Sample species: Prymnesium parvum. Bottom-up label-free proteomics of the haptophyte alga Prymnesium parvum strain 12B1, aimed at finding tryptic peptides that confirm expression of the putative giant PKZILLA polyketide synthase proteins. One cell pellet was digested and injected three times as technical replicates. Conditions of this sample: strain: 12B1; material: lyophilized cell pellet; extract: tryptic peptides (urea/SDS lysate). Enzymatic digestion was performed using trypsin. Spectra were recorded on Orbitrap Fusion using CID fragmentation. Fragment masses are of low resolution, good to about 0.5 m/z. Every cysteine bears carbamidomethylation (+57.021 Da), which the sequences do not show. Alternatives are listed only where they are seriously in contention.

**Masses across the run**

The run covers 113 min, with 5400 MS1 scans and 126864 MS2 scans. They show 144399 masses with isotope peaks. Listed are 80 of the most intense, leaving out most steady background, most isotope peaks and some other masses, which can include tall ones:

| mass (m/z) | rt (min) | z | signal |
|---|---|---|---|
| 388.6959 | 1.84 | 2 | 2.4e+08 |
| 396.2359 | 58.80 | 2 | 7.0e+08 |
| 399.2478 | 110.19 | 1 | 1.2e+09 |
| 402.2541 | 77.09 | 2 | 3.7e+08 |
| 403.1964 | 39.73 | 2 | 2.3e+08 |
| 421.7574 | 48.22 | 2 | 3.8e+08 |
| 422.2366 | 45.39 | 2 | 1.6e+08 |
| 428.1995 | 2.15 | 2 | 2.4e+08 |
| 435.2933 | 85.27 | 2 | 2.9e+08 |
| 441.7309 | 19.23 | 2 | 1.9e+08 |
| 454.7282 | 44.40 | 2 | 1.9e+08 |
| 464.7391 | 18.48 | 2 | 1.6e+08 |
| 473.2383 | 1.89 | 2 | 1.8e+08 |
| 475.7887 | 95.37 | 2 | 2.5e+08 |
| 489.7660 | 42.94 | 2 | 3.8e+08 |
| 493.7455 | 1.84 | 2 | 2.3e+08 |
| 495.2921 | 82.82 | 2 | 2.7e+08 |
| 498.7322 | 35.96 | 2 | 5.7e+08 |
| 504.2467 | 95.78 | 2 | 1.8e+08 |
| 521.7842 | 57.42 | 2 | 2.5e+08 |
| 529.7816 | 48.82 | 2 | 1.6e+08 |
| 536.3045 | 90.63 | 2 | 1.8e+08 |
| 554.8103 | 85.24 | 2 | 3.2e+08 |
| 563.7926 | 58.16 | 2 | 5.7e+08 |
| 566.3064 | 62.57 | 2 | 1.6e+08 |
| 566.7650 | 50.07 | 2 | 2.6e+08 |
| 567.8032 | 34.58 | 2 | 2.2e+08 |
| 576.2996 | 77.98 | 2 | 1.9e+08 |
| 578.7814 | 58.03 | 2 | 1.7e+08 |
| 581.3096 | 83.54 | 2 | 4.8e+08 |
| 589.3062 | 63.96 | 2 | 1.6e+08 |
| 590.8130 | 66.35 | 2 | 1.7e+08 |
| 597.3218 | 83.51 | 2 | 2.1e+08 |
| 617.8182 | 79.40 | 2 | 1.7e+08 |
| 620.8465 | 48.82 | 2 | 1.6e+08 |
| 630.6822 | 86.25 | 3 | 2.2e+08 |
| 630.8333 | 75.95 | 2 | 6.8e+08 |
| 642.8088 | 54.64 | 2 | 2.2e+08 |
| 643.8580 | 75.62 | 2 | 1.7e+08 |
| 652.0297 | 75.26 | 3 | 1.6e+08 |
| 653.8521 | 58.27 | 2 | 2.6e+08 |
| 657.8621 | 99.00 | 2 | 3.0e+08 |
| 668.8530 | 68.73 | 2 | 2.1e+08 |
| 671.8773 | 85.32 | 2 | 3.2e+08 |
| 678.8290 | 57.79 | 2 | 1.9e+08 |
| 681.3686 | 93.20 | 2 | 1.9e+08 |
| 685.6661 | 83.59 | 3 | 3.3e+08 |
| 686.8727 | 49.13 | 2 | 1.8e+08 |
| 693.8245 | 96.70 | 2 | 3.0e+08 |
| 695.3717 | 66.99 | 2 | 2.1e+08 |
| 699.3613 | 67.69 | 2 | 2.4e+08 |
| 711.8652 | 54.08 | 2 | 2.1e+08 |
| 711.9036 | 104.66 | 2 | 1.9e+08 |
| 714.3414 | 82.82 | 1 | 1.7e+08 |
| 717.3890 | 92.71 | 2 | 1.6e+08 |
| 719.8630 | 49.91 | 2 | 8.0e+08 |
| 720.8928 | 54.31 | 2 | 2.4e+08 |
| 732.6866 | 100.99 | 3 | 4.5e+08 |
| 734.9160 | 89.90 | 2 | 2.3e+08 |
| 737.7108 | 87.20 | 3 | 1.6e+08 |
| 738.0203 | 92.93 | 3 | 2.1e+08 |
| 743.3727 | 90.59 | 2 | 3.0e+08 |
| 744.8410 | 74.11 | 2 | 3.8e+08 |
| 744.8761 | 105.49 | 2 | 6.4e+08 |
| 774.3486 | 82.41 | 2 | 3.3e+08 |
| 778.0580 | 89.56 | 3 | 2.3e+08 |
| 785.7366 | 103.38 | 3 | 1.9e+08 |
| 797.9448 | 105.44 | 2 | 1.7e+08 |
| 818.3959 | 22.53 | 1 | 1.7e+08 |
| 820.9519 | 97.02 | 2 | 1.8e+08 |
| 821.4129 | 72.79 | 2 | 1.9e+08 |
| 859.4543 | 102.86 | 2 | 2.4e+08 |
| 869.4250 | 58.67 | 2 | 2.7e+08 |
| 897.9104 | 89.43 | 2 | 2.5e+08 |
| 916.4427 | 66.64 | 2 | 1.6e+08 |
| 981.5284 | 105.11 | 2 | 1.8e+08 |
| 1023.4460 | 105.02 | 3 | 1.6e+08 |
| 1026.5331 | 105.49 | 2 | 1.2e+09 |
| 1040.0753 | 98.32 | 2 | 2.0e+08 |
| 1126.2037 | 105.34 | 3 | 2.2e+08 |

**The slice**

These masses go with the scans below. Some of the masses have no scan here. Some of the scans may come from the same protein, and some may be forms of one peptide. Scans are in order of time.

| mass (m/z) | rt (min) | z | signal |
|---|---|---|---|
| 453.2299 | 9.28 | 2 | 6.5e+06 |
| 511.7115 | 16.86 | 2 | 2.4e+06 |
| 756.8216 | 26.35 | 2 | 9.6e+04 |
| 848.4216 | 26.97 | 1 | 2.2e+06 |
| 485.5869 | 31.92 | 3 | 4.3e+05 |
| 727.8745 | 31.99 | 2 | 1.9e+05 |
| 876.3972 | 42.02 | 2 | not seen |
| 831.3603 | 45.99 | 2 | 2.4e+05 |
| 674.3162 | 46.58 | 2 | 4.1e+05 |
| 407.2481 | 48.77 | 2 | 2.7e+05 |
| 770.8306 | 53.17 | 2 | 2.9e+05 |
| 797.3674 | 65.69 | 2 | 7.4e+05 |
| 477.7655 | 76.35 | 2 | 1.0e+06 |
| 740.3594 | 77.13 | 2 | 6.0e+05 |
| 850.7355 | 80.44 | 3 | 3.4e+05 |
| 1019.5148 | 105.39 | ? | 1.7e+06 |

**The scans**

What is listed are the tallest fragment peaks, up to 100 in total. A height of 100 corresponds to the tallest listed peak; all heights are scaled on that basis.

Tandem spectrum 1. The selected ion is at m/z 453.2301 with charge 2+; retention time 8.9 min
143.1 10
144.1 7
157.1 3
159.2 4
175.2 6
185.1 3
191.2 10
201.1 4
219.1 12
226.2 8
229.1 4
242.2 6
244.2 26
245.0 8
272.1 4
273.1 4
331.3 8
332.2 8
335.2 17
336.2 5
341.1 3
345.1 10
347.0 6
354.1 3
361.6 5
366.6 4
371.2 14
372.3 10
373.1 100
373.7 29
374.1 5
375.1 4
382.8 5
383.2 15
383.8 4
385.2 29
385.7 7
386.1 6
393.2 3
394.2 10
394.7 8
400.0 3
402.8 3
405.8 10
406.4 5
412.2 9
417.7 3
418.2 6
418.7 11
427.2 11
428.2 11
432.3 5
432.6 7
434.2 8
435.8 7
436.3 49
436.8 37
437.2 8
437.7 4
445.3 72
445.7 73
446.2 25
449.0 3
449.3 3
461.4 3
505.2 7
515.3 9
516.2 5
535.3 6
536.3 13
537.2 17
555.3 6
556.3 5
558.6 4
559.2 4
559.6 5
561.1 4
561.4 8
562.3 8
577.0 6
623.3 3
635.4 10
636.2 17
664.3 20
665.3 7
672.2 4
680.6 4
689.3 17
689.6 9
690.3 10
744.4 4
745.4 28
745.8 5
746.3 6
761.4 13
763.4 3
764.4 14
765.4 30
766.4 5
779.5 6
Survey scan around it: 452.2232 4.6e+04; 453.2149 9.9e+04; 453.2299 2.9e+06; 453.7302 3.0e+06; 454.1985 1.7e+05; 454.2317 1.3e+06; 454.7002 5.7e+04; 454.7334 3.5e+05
Plausible peptides:
#1 AAEEVATSK (likely)
Fragment matches:
- y3, 335.2
- y7, 763.4
- b2, 143.1
- b3, 272.1
- b7, 672.2
- y7-18, 745.4
- b4-18, 383.2
- a3, 244.2
- y7-18^2 or a4, 373.1

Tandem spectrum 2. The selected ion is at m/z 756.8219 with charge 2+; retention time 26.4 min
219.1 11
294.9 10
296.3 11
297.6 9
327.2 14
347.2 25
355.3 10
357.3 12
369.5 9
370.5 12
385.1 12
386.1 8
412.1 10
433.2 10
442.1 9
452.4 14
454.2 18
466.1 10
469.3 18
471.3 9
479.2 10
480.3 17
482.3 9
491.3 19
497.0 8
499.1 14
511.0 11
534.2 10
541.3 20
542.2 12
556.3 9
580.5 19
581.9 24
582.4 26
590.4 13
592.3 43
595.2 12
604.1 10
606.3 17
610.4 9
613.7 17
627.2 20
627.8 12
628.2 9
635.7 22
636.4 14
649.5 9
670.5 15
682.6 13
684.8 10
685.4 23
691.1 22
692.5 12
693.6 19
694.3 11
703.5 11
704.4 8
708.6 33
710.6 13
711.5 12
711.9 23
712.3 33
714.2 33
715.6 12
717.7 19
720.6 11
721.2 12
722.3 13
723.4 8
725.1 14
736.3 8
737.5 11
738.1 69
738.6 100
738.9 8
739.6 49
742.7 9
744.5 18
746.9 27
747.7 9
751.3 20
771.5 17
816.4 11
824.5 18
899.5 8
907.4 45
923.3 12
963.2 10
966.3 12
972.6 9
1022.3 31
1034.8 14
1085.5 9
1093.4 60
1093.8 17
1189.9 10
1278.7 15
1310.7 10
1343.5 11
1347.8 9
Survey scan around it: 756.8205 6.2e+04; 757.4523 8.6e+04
Plausible peptides:
#1 YAGGAADADESSAEAK (probable)
Fragment matches:
- y3, 347.2
- y6, 592.3
- y7, 721.2
- y9, 907.4
- y9^2, 454.2
- y10, 1022.3
- y11, 1093.4
- y14, 1278.7
- b6, 491.3
- b7, 606.3

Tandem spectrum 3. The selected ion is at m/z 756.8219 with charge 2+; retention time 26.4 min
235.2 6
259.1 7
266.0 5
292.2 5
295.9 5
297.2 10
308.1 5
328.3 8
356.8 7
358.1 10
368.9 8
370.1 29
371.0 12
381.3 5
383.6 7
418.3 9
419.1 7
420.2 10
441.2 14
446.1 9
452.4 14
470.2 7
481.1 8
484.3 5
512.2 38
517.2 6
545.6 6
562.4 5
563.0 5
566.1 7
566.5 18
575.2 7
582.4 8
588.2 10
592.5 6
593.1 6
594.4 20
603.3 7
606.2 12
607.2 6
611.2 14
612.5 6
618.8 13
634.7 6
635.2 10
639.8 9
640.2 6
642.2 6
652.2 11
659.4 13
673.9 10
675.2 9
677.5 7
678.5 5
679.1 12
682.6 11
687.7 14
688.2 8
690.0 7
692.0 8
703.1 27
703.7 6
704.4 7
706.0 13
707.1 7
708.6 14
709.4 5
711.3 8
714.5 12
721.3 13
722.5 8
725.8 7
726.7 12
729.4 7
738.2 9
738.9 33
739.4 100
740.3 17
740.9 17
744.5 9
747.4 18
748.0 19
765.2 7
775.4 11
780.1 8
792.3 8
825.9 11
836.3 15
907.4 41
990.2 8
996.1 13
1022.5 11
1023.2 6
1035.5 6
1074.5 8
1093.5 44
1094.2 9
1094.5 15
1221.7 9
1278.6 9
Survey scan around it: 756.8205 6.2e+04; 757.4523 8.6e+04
Same precursor as scan 2 and at about the same time. Shared peaks include that scan's b7, y7, y9, y10, y11 and y14.
Plausible peptides:
#1 YAGGAADADESSAEAK (confident)
Fragment matches:
- y4, 418.3
- y7, 721.3
- y8, 836.3
- y9, 907.4
- y10, 1022.5
- y10^2, 512.2
- y11, 1093.5
- y13, 1221.7
- y14, 1278.6
- y14^2, 639.8
- y15^2, 675.2
- b2, 235.2
- b3, 292.2
- b5, 420.2
- b7, 606.2
- b8, 677.5
- b9, 792.3
- y6-17, 575.2
- y7-17, 704.4
- b7-18, 588.2
- b8-18, 659.4
- precursor-18^2, 748.0

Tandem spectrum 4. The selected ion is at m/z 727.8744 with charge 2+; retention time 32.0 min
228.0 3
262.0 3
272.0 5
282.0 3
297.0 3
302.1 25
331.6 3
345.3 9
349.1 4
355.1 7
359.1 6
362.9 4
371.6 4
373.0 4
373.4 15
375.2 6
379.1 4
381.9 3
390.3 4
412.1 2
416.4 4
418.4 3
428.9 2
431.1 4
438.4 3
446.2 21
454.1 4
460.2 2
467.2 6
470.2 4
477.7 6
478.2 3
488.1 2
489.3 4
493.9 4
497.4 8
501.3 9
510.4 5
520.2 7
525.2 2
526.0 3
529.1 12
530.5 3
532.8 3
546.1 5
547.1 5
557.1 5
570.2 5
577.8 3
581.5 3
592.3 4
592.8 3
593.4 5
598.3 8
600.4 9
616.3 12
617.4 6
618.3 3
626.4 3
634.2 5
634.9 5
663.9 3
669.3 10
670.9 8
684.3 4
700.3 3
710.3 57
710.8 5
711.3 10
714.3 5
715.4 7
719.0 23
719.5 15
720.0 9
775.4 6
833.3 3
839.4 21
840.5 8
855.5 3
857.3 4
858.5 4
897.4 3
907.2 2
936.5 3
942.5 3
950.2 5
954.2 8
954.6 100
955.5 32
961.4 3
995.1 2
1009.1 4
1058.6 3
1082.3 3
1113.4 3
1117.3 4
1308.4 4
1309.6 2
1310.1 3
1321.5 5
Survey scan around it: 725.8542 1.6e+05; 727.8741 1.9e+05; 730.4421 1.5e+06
Plausible peptides:
#1 DADAKPAAVPGTVDK (confident)
Fragment matches:
- y6, 616.3
- y7, 715.4
- y10, 954.6
- b3, 302.1
- b7, 669.3
- b9, 839.4
- b11^2, 497.4
- b4-18, 355.1
- a6, 570.2
- b5 or y5-18, 501.3
- precursor-18^2, 719.0
- y6 13C, 617.4
- b9 13C, 840.5
- y10 13C, 955.5

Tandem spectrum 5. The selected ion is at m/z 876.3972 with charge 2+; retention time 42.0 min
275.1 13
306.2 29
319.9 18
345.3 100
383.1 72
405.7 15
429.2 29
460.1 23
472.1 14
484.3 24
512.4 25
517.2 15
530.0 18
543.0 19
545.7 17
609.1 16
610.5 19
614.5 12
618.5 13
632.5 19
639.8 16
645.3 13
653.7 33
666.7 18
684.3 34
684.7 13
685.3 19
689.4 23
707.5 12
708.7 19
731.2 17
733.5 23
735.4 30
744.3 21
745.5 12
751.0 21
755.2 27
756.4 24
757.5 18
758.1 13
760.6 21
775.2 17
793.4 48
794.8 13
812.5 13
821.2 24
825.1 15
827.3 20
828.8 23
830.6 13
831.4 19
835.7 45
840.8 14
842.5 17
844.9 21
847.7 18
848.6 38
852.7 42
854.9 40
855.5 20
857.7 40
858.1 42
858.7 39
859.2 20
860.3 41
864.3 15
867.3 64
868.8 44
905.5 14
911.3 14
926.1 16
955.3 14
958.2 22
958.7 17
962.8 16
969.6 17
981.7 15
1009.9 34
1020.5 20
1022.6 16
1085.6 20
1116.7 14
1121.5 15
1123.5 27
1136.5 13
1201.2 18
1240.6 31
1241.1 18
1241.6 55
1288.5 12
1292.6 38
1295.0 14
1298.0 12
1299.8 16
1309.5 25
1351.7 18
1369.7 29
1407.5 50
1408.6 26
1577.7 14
Plausible peptides:
#1 (pyro)-QRDEPGGAPAGGSEDGIR (confident)
Fragment matches:
- y3, 345.3
- y7, 733.5
- y14, 1240.6
- y15, 1369.7
- b3, 383.1
- b4, 512.4
- b14, 1292.6
- b15, 1407.5
- b17, 1577.7
- y15-18, 1351.7
- a4, 484.3
- precursor-18^2, 867.3
- b15 13C, 1408.6

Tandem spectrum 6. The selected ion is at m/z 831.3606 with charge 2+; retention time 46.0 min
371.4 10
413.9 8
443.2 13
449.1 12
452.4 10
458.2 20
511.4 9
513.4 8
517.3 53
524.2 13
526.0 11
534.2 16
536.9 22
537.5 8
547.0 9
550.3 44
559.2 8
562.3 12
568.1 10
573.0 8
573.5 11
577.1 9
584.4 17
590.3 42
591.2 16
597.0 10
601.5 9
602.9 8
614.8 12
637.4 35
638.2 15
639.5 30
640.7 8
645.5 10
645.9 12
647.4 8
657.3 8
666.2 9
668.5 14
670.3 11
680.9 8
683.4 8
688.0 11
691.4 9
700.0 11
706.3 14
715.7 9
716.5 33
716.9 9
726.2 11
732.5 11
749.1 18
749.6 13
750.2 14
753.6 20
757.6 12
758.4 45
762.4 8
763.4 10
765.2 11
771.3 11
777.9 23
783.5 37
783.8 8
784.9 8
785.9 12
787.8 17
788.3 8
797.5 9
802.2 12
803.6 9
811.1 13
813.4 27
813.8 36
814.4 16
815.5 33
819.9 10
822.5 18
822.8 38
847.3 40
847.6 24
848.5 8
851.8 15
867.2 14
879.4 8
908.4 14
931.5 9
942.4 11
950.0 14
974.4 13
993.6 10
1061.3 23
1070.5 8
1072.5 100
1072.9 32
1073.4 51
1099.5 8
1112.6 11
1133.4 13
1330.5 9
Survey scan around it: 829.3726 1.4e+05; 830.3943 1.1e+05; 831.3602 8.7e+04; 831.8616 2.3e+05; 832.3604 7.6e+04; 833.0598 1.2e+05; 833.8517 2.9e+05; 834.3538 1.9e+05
Plausible peptides:
#1 FPSEEPQPAEGCASR (confident)
Fragment matches:
- y5, 550.3
- y8, 847.3
- y10, 1072.5
- y10^2, 536.9
- y11^2, 601.5
- y12, 1330.5
- b5, 590.3
- b7, 815.5
- b10, 1112.6
- b4-18, 443.2
- a5, 562.3
- precursor-18^2, 822.8
- b5 13C, 591.2

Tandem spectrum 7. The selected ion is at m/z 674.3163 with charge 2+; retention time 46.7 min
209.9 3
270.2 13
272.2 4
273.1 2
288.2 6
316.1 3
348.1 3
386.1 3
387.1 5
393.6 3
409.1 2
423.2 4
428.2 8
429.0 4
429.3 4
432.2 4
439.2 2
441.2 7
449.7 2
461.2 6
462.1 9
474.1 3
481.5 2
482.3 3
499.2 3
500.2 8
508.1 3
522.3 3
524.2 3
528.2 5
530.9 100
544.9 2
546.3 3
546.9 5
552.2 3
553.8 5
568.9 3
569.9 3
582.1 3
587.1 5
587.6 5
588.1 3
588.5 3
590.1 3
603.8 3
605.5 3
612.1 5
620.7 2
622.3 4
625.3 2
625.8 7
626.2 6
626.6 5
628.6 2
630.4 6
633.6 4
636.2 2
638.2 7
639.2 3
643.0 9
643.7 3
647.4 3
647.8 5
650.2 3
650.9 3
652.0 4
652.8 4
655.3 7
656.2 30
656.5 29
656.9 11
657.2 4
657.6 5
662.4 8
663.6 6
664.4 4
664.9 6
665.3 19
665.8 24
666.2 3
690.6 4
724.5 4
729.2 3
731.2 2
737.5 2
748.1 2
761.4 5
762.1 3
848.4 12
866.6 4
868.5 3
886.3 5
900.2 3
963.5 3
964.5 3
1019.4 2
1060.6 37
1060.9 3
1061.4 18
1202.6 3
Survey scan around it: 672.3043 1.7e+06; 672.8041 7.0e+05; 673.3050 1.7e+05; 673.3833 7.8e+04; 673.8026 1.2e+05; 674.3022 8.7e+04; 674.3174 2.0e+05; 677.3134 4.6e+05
Plausible peptides:
#1 SSIPDGGQCSALR (probable)
Fragment matches:
- y8, 848.4
- y10, 1060.6
- y10^2, 530.9
- b5, 500.2
- y4-18, 428.2
- b3-18 or y2-18, 270.2
- precursor-18^2, 665.3

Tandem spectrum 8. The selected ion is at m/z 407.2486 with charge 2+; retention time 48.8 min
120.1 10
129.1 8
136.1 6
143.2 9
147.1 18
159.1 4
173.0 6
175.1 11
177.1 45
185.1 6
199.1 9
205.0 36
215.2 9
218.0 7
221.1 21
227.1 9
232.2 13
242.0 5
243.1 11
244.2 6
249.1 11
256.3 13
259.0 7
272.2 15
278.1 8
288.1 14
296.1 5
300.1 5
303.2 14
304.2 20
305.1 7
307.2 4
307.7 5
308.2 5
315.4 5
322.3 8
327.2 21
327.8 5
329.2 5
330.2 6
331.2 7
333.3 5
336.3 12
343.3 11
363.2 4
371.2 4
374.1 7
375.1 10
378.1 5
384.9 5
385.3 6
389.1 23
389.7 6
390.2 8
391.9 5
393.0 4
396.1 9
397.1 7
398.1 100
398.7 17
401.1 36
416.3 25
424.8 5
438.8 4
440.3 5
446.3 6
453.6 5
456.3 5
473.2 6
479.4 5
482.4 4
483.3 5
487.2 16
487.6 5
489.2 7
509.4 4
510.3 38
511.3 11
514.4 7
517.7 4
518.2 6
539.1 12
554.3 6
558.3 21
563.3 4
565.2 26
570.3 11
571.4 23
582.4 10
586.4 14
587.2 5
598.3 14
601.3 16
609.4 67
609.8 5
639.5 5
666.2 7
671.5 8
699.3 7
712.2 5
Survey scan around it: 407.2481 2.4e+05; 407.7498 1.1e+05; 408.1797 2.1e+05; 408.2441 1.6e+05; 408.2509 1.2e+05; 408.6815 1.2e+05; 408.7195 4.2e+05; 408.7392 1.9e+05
Plausible peptides:
#1 AALAALAGR (confident)
Fragment matches:
- y1, 175.1
- y2, 232.2
- y3, 303.2
- y4, 416.3
- y5, 487.2
- y6, 558.3
- y7, 671.5
- y7^2, 336.3
- b2, 143.2
- b3, 256.3
- b4, 327.2
- b7, 582.4
- b8, 639.5
- precursor-18^2, 398.1

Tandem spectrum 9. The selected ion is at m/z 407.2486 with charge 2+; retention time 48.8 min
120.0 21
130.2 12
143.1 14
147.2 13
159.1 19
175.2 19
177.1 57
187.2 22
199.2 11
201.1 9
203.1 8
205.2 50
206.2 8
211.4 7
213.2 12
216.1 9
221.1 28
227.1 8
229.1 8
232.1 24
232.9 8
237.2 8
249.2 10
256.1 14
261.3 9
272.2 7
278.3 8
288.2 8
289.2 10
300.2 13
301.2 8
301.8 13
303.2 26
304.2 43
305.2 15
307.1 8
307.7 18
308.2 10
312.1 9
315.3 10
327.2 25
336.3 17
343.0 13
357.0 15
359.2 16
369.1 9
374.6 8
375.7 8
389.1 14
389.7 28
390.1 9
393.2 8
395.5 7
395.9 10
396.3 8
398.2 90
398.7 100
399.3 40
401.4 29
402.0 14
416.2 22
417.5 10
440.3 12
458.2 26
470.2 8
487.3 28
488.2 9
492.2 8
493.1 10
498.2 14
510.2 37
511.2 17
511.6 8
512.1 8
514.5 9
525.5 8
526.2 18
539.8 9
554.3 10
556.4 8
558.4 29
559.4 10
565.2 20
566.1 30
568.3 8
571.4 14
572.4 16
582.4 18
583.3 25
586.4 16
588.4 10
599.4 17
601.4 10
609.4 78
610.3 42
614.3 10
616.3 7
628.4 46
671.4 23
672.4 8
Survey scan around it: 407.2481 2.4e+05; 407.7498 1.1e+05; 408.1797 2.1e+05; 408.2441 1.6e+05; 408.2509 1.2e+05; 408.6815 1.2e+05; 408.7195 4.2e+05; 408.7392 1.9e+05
Same precursor as scan 8 and at about the same time. Recurring here: scan 8's b7, y1, y2, y3, y4, y5, y6 and y7.
Plausible peptides:
#1 AALAALAGR (confident)
Fragment matches:
- y1, 175.2
- y2, 232.1
- y3, 303.2
- y4, 416.2
- y5, 487.3
- y6, 558.4
- y7, 671.4
- b2, 143.1
- b3, 256.1
- b4, 327.2
- b7, 582.4
- y5 13C, 488.2
- y6 13C, 559.4
- y7 13C, 672.4

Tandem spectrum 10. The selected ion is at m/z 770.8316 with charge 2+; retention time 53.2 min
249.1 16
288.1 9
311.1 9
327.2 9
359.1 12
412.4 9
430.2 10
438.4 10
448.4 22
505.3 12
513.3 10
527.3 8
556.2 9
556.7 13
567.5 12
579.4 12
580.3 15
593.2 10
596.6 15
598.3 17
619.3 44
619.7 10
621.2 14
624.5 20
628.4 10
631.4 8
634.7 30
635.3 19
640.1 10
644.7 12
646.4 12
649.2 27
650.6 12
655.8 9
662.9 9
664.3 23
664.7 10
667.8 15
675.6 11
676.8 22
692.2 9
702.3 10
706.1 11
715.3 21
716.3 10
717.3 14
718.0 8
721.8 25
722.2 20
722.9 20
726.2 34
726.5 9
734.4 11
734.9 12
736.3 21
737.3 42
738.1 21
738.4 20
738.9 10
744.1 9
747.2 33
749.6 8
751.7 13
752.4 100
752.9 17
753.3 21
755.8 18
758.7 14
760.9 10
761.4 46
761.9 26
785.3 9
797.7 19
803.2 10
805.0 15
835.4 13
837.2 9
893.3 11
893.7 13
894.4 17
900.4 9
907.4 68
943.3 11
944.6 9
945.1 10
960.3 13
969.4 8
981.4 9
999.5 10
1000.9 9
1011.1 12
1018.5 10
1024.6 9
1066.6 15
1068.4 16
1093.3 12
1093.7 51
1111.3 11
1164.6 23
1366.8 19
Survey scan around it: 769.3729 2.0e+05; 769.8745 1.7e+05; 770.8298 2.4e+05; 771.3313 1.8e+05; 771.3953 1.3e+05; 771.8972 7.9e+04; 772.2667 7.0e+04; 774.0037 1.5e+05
Plausible peptides:
#1 TSSTAWCQGNCLR (confident)
Fragment matches:
- y2, 288.1
- y5, 619.3
- y6, 747.2
- y7, 907.4
- y8, 1093.7
- y9, 1164.6
- b5-18 or y3-18, 430.2
- b5 or y3, 448.4
- precursor-18^2, 761.4

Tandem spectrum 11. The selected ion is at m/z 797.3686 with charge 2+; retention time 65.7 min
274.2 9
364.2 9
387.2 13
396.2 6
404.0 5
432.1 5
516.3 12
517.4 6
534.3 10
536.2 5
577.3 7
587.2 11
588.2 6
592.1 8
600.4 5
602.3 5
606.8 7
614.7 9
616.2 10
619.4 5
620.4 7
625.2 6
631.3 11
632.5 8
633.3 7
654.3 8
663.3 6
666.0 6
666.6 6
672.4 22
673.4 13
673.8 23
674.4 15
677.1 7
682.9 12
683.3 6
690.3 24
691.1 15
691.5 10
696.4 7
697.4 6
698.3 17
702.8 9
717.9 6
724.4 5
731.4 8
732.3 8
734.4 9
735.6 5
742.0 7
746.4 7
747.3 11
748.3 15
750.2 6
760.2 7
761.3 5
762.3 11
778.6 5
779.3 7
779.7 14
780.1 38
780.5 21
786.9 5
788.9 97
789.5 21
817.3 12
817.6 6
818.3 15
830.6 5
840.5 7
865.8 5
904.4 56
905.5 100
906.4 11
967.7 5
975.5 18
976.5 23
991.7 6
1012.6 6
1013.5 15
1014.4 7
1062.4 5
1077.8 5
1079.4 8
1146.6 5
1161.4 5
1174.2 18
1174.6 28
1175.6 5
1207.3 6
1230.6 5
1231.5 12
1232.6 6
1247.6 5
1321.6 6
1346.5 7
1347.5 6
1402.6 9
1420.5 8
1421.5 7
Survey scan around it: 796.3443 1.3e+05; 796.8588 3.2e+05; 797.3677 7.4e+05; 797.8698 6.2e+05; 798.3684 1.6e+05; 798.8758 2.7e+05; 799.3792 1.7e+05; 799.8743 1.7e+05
Plausible peptides:
#1 FTDGPTASADDELVR (confident)
Fragment matches:
- y2, 274.2
- y3, 387.2
- y4, 516.3
- y5, 631.3
- y6, 746.4
- y7, 817.3
- y8, 904.4
- y9, 975.5
- y11^2, 587.2
- y12, 1230.6
- y12^2, 616.2
- b3, 364.2
- b7, 690.3

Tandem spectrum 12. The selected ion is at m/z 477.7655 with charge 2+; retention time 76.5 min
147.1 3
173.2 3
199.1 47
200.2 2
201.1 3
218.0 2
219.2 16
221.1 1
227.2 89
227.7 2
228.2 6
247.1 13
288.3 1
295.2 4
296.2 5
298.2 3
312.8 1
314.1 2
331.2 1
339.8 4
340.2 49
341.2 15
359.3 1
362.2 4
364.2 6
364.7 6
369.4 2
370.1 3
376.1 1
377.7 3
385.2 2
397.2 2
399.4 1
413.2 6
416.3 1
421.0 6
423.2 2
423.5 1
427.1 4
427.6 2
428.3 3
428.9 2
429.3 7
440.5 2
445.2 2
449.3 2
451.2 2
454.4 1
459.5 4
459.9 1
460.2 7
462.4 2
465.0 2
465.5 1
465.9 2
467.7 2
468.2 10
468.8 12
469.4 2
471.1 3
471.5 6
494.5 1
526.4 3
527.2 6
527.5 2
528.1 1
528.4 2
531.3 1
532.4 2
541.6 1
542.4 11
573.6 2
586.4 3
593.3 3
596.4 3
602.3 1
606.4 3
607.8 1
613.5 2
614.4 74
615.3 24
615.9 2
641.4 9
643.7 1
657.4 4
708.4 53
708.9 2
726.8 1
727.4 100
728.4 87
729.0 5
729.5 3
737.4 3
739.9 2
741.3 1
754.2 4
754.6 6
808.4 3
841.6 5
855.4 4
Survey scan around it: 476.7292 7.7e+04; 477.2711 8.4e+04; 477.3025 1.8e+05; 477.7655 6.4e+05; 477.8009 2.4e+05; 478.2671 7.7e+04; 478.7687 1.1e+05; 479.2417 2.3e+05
Plausible peptides:
#1 VFDVYLAK (probable)
#2 LLAAYFEK (unlikely)
More than one peptide fits the precursor and some of the fragments.
Fragment matches under the best match:
- y1, 147.1
- y5, 593.3
- y6, 708.4
- y7, 855.4
- b2, 247.1
- b3, 362.2
- b6, 737.4
- b7, 808.4
- y2-17, 201.1
- b5-18, 606.4
- a2, 219.2
- precursor-18^2, 468.8

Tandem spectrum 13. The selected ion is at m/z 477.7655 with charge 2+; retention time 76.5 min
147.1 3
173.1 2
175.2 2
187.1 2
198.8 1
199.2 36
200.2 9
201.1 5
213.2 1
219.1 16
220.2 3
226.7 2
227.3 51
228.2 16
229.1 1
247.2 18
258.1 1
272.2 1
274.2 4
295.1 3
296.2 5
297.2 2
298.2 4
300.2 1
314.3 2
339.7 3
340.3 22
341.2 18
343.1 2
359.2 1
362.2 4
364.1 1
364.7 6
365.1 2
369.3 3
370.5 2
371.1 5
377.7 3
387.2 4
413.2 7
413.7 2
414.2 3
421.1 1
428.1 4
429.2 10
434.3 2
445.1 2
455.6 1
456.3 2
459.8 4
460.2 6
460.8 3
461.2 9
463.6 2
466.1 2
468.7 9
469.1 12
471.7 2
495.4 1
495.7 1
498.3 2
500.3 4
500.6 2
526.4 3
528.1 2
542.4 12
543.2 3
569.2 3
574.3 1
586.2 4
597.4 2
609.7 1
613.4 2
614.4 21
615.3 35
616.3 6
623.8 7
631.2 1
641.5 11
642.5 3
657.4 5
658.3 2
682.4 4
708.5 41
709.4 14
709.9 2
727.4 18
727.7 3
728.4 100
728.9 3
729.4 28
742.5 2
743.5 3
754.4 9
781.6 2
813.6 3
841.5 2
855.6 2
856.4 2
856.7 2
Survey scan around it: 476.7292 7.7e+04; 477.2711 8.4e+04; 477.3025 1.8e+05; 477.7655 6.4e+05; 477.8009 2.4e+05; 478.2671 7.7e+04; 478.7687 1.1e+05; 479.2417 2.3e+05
Plausible peptides:
#1 LLAAYFEK (likely)
#2 VFDVYLAK (unlikely)
More than one peptide fits the precursor and some of the fragments.
Fragment matches under the best match:
- y1, 147.1
- y4, 586.2
- y5, 657.4
- y6, 728.4
- y7, 841.5
- b2, 227.3
- b3, 298.2
- b4, 369.3
- y4-17, 569.2
- a2, 199.2
- precursor-18^2, 468.7
- y5 13C, 658.3

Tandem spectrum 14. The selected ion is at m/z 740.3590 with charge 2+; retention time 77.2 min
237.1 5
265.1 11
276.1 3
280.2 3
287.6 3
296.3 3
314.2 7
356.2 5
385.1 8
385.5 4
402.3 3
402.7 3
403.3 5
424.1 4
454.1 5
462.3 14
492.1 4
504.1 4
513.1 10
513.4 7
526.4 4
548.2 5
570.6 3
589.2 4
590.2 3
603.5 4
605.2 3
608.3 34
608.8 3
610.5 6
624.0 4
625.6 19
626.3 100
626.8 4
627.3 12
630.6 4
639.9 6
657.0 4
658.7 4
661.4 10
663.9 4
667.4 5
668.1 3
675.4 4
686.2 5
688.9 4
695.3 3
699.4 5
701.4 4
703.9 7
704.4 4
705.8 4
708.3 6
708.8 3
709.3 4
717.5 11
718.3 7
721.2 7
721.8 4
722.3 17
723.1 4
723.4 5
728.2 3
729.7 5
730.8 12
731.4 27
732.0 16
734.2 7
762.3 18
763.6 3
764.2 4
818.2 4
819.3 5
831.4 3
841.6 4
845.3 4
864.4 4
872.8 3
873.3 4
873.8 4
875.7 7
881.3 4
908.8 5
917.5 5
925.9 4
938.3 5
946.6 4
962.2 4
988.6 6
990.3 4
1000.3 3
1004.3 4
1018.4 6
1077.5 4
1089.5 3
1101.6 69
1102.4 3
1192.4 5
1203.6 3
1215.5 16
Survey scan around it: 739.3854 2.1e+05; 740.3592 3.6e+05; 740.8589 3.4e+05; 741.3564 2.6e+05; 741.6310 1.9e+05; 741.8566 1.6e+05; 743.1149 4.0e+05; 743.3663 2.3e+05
Plausible peptides:
#1 TYNPELTAQWTR (confident)
Fragment matches:
- y2, 276.1
- y3, 462.3
- y5, 661.4
- y6, 762.3
- y9, 1101.6
- y10, 1215.5
- y10^2, 608.3
- b2, 265.1
- b5, 605.2
- b7, 819.3
- b9, 1018.4
- a2, 237.1
- precursor-18^2, 731.4

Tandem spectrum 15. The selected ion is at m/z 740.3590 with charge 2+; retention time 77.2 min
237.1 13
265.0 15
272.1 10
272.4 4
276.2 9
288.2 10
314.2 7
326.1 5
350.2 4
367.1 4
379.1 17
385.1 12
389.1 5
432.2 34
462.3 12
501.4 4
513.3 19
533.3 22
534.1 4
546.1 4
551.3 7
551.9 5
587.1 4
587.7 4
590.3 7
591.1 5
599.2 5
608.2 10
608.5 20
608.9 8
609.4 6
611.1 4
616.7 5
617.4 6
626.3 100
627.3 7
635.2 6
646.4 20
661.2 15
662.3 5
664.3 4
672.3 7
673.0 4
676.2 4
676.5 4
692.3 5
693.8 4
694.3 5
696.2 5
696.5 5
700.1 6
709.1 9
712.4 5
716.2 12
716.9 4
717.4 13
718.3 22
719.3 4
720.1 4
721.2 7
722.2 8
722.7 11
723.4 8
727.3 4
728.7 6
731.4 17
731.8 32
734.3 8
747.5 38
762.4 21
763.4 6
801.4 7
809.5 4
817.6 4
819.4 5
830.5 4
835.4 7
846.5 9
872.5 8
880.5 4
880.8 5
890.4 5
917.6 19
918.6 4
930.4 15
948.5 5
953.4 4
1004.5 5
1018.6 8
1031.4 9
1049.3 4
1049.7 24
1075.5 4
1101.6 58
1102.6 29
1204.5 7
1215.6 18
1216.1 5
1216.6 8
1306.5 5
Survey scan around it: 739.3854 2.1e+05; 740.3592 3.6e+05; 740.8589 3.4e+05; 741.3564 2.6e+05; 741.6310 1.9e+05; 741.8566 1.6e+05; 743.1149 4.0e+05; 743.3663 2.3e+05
The same precursor as scan 14 and at about the same time. The peaks in common include scan 14's b9, y2, y3, y5, y6, y9, y10 and y10^2.
Plausible peptides:
#1 TYNPELTAQWTR (confident)
Fragment matches:
- y2, 276.2
- y3, 462.3
- y4, 590.3
- y5, 661.2
- y6, 762.4
- y8, 1004.5
- y9, 1101.6
- y10, 1215.6
- y10^2, 608.5
- b2, 265.0
- b3, 379.1
- b6, 718.3
- b7, 819.4
- b8, 890.4
- b9, 1018.6
- b10, 1204.5
- b5-18, 587.1
- b7-18, 801.4
- b8-18, 872.5
- a2, 237.1
- precursor-18^2, 731.4
- y5 13C, 662.3
- b6 13C, 719.3
- y6 13C, 763.4
- y9 13C, 1102.6

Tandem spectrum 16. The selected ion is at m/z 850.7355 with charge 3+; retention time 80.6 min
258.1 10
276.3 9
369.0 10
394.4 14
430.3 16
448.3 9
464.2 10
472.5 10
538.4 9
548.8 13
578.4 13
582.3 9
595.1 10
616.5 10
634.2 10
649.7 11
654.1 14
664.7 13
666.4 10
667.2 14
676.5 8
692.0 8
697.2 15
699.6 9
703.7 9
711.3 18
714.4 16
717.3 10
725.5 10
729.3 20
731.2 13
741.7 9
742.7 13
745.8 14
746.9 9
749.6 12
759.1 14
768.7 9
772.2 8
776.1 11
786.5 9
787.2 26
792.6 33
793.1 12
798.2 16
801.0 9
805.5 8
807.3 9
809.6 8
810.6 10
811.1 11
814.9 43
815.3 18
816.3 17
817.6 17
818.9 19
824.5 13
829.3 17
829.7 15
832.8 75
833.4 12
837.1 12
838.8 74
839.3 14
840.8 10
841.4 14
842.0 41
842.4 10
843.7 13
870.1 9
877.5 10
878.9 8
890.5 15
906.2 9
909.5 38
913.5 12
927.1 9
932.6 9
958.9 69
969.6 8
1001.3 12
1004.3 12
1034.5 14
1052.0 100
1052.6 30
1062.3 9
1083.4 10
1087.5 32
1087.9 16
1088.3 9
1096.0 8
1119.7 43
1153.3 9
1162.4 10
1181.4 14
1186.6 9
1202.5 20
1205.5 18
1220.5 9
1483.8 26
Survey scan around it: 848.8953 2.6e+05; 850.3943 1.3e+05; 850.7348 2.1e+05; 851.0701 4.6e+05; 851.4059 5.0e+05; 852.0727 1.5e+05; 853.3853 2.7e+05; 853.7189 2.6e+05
Plausible peptides:
#1 TSSTAWCQGNCLRDPTVQLVEK (confident)
Fragment matches:
- y5, 616.5
- y8, 913.5
- y11^2, 649.7
- y13^2, 786.5
- y14^2, 814.9
- y15^2, 878.9
- y16^2, 958.9
- y17^2, 1052.0
- y18^2, 1087.5
- b5, 448.3
- b6, 634.2
- b21^2, 1202.5
- b16-18^2, 909.5
- b3-18 or y2-18, 258.1
- y2 or b3, 276.3

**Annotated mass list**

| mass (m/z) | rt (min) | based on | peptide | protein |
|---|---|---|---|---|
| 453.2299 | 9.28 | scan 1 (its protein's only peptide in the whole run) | AAEEVATSK (uncertain) | Uncharacterized protein (A0AB34IMM9), if the peptide is right (rests on one peptide) |
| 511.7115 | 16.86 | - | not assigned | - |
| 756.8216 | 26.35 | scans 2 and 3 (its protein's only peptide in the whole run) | YAGGAADADESSAEAK | Ras GTPase-activating protein (A0AB34JPB9) (rests on one peptide) |
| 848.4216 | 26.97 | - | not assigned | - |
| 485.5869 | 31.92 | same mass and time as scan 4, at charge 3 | DADAKPAAVPGTVDK | ShKT domain-containing protein (A0AB34JHW3) |
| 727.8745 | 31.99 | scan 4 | DADAKPAAVPGTVDK | ShKT domain-containing protein (A0AB34JHW3) |
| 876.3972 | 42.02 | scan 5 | (pyro)-QRDEPGGAPAGGSEDGIR | NYN domain-containing protein (A0AB34IN28) |
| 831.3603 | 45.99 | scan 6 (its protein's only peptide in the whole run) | FPSEEPQPAEGCASR | Sulfatase-modifying factor enzyme-like domain-containing protein (A0AB34K7M0) (rests on one peptide) |
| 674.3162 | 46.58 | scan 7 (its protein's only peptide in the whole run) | SSIPDGGQCSALR | Uncharacterized protein (A0AB34IRQ9) (rests on one peptide) |
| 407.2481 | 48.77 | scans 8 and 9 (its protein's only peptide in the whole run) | AALAALAGR | Uncharacterized protein (A0AB34IF46) (rests on one peptide) |
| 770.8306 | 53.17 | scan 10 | TSSTAWCQGNCLR | ShKT domain-containing protein (A0AB34JHW3) |
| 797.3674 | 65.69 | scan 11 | FTDGPTASADDELVR | NYN domain-containing protein (A0AB34IN28) |
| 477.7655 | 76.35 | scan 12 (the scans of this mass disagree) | VFDVYLAK | - |
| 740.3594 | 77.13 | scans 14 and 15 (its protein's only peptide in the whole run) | TYNPELTAQWTR | Tctex1 domain-containing protein 2 (A0AB34K7Z2) (rests on one peptide) |
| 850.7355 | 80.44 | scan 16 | TSSTAWCQGNCLRDPTVQLVEK | ShKT domain-containing protein (A0AB34JHW3) |
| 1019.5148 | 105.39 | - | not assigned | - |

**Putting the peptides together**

- Scans 4, 10 and 16: 3 peptides of ShKT domain-containing protein (AB1Y20_022548, A0AB34JHW3). These scans cover residues 241-255 and 315-336 of its 355 residues.
- Scans 5 and 11: 2 peptides of NYN domain-containing protein (AB1Y20_013040, A0AB34IN28). These scans cover residues 100-117 and 120-134 of its 289 residues.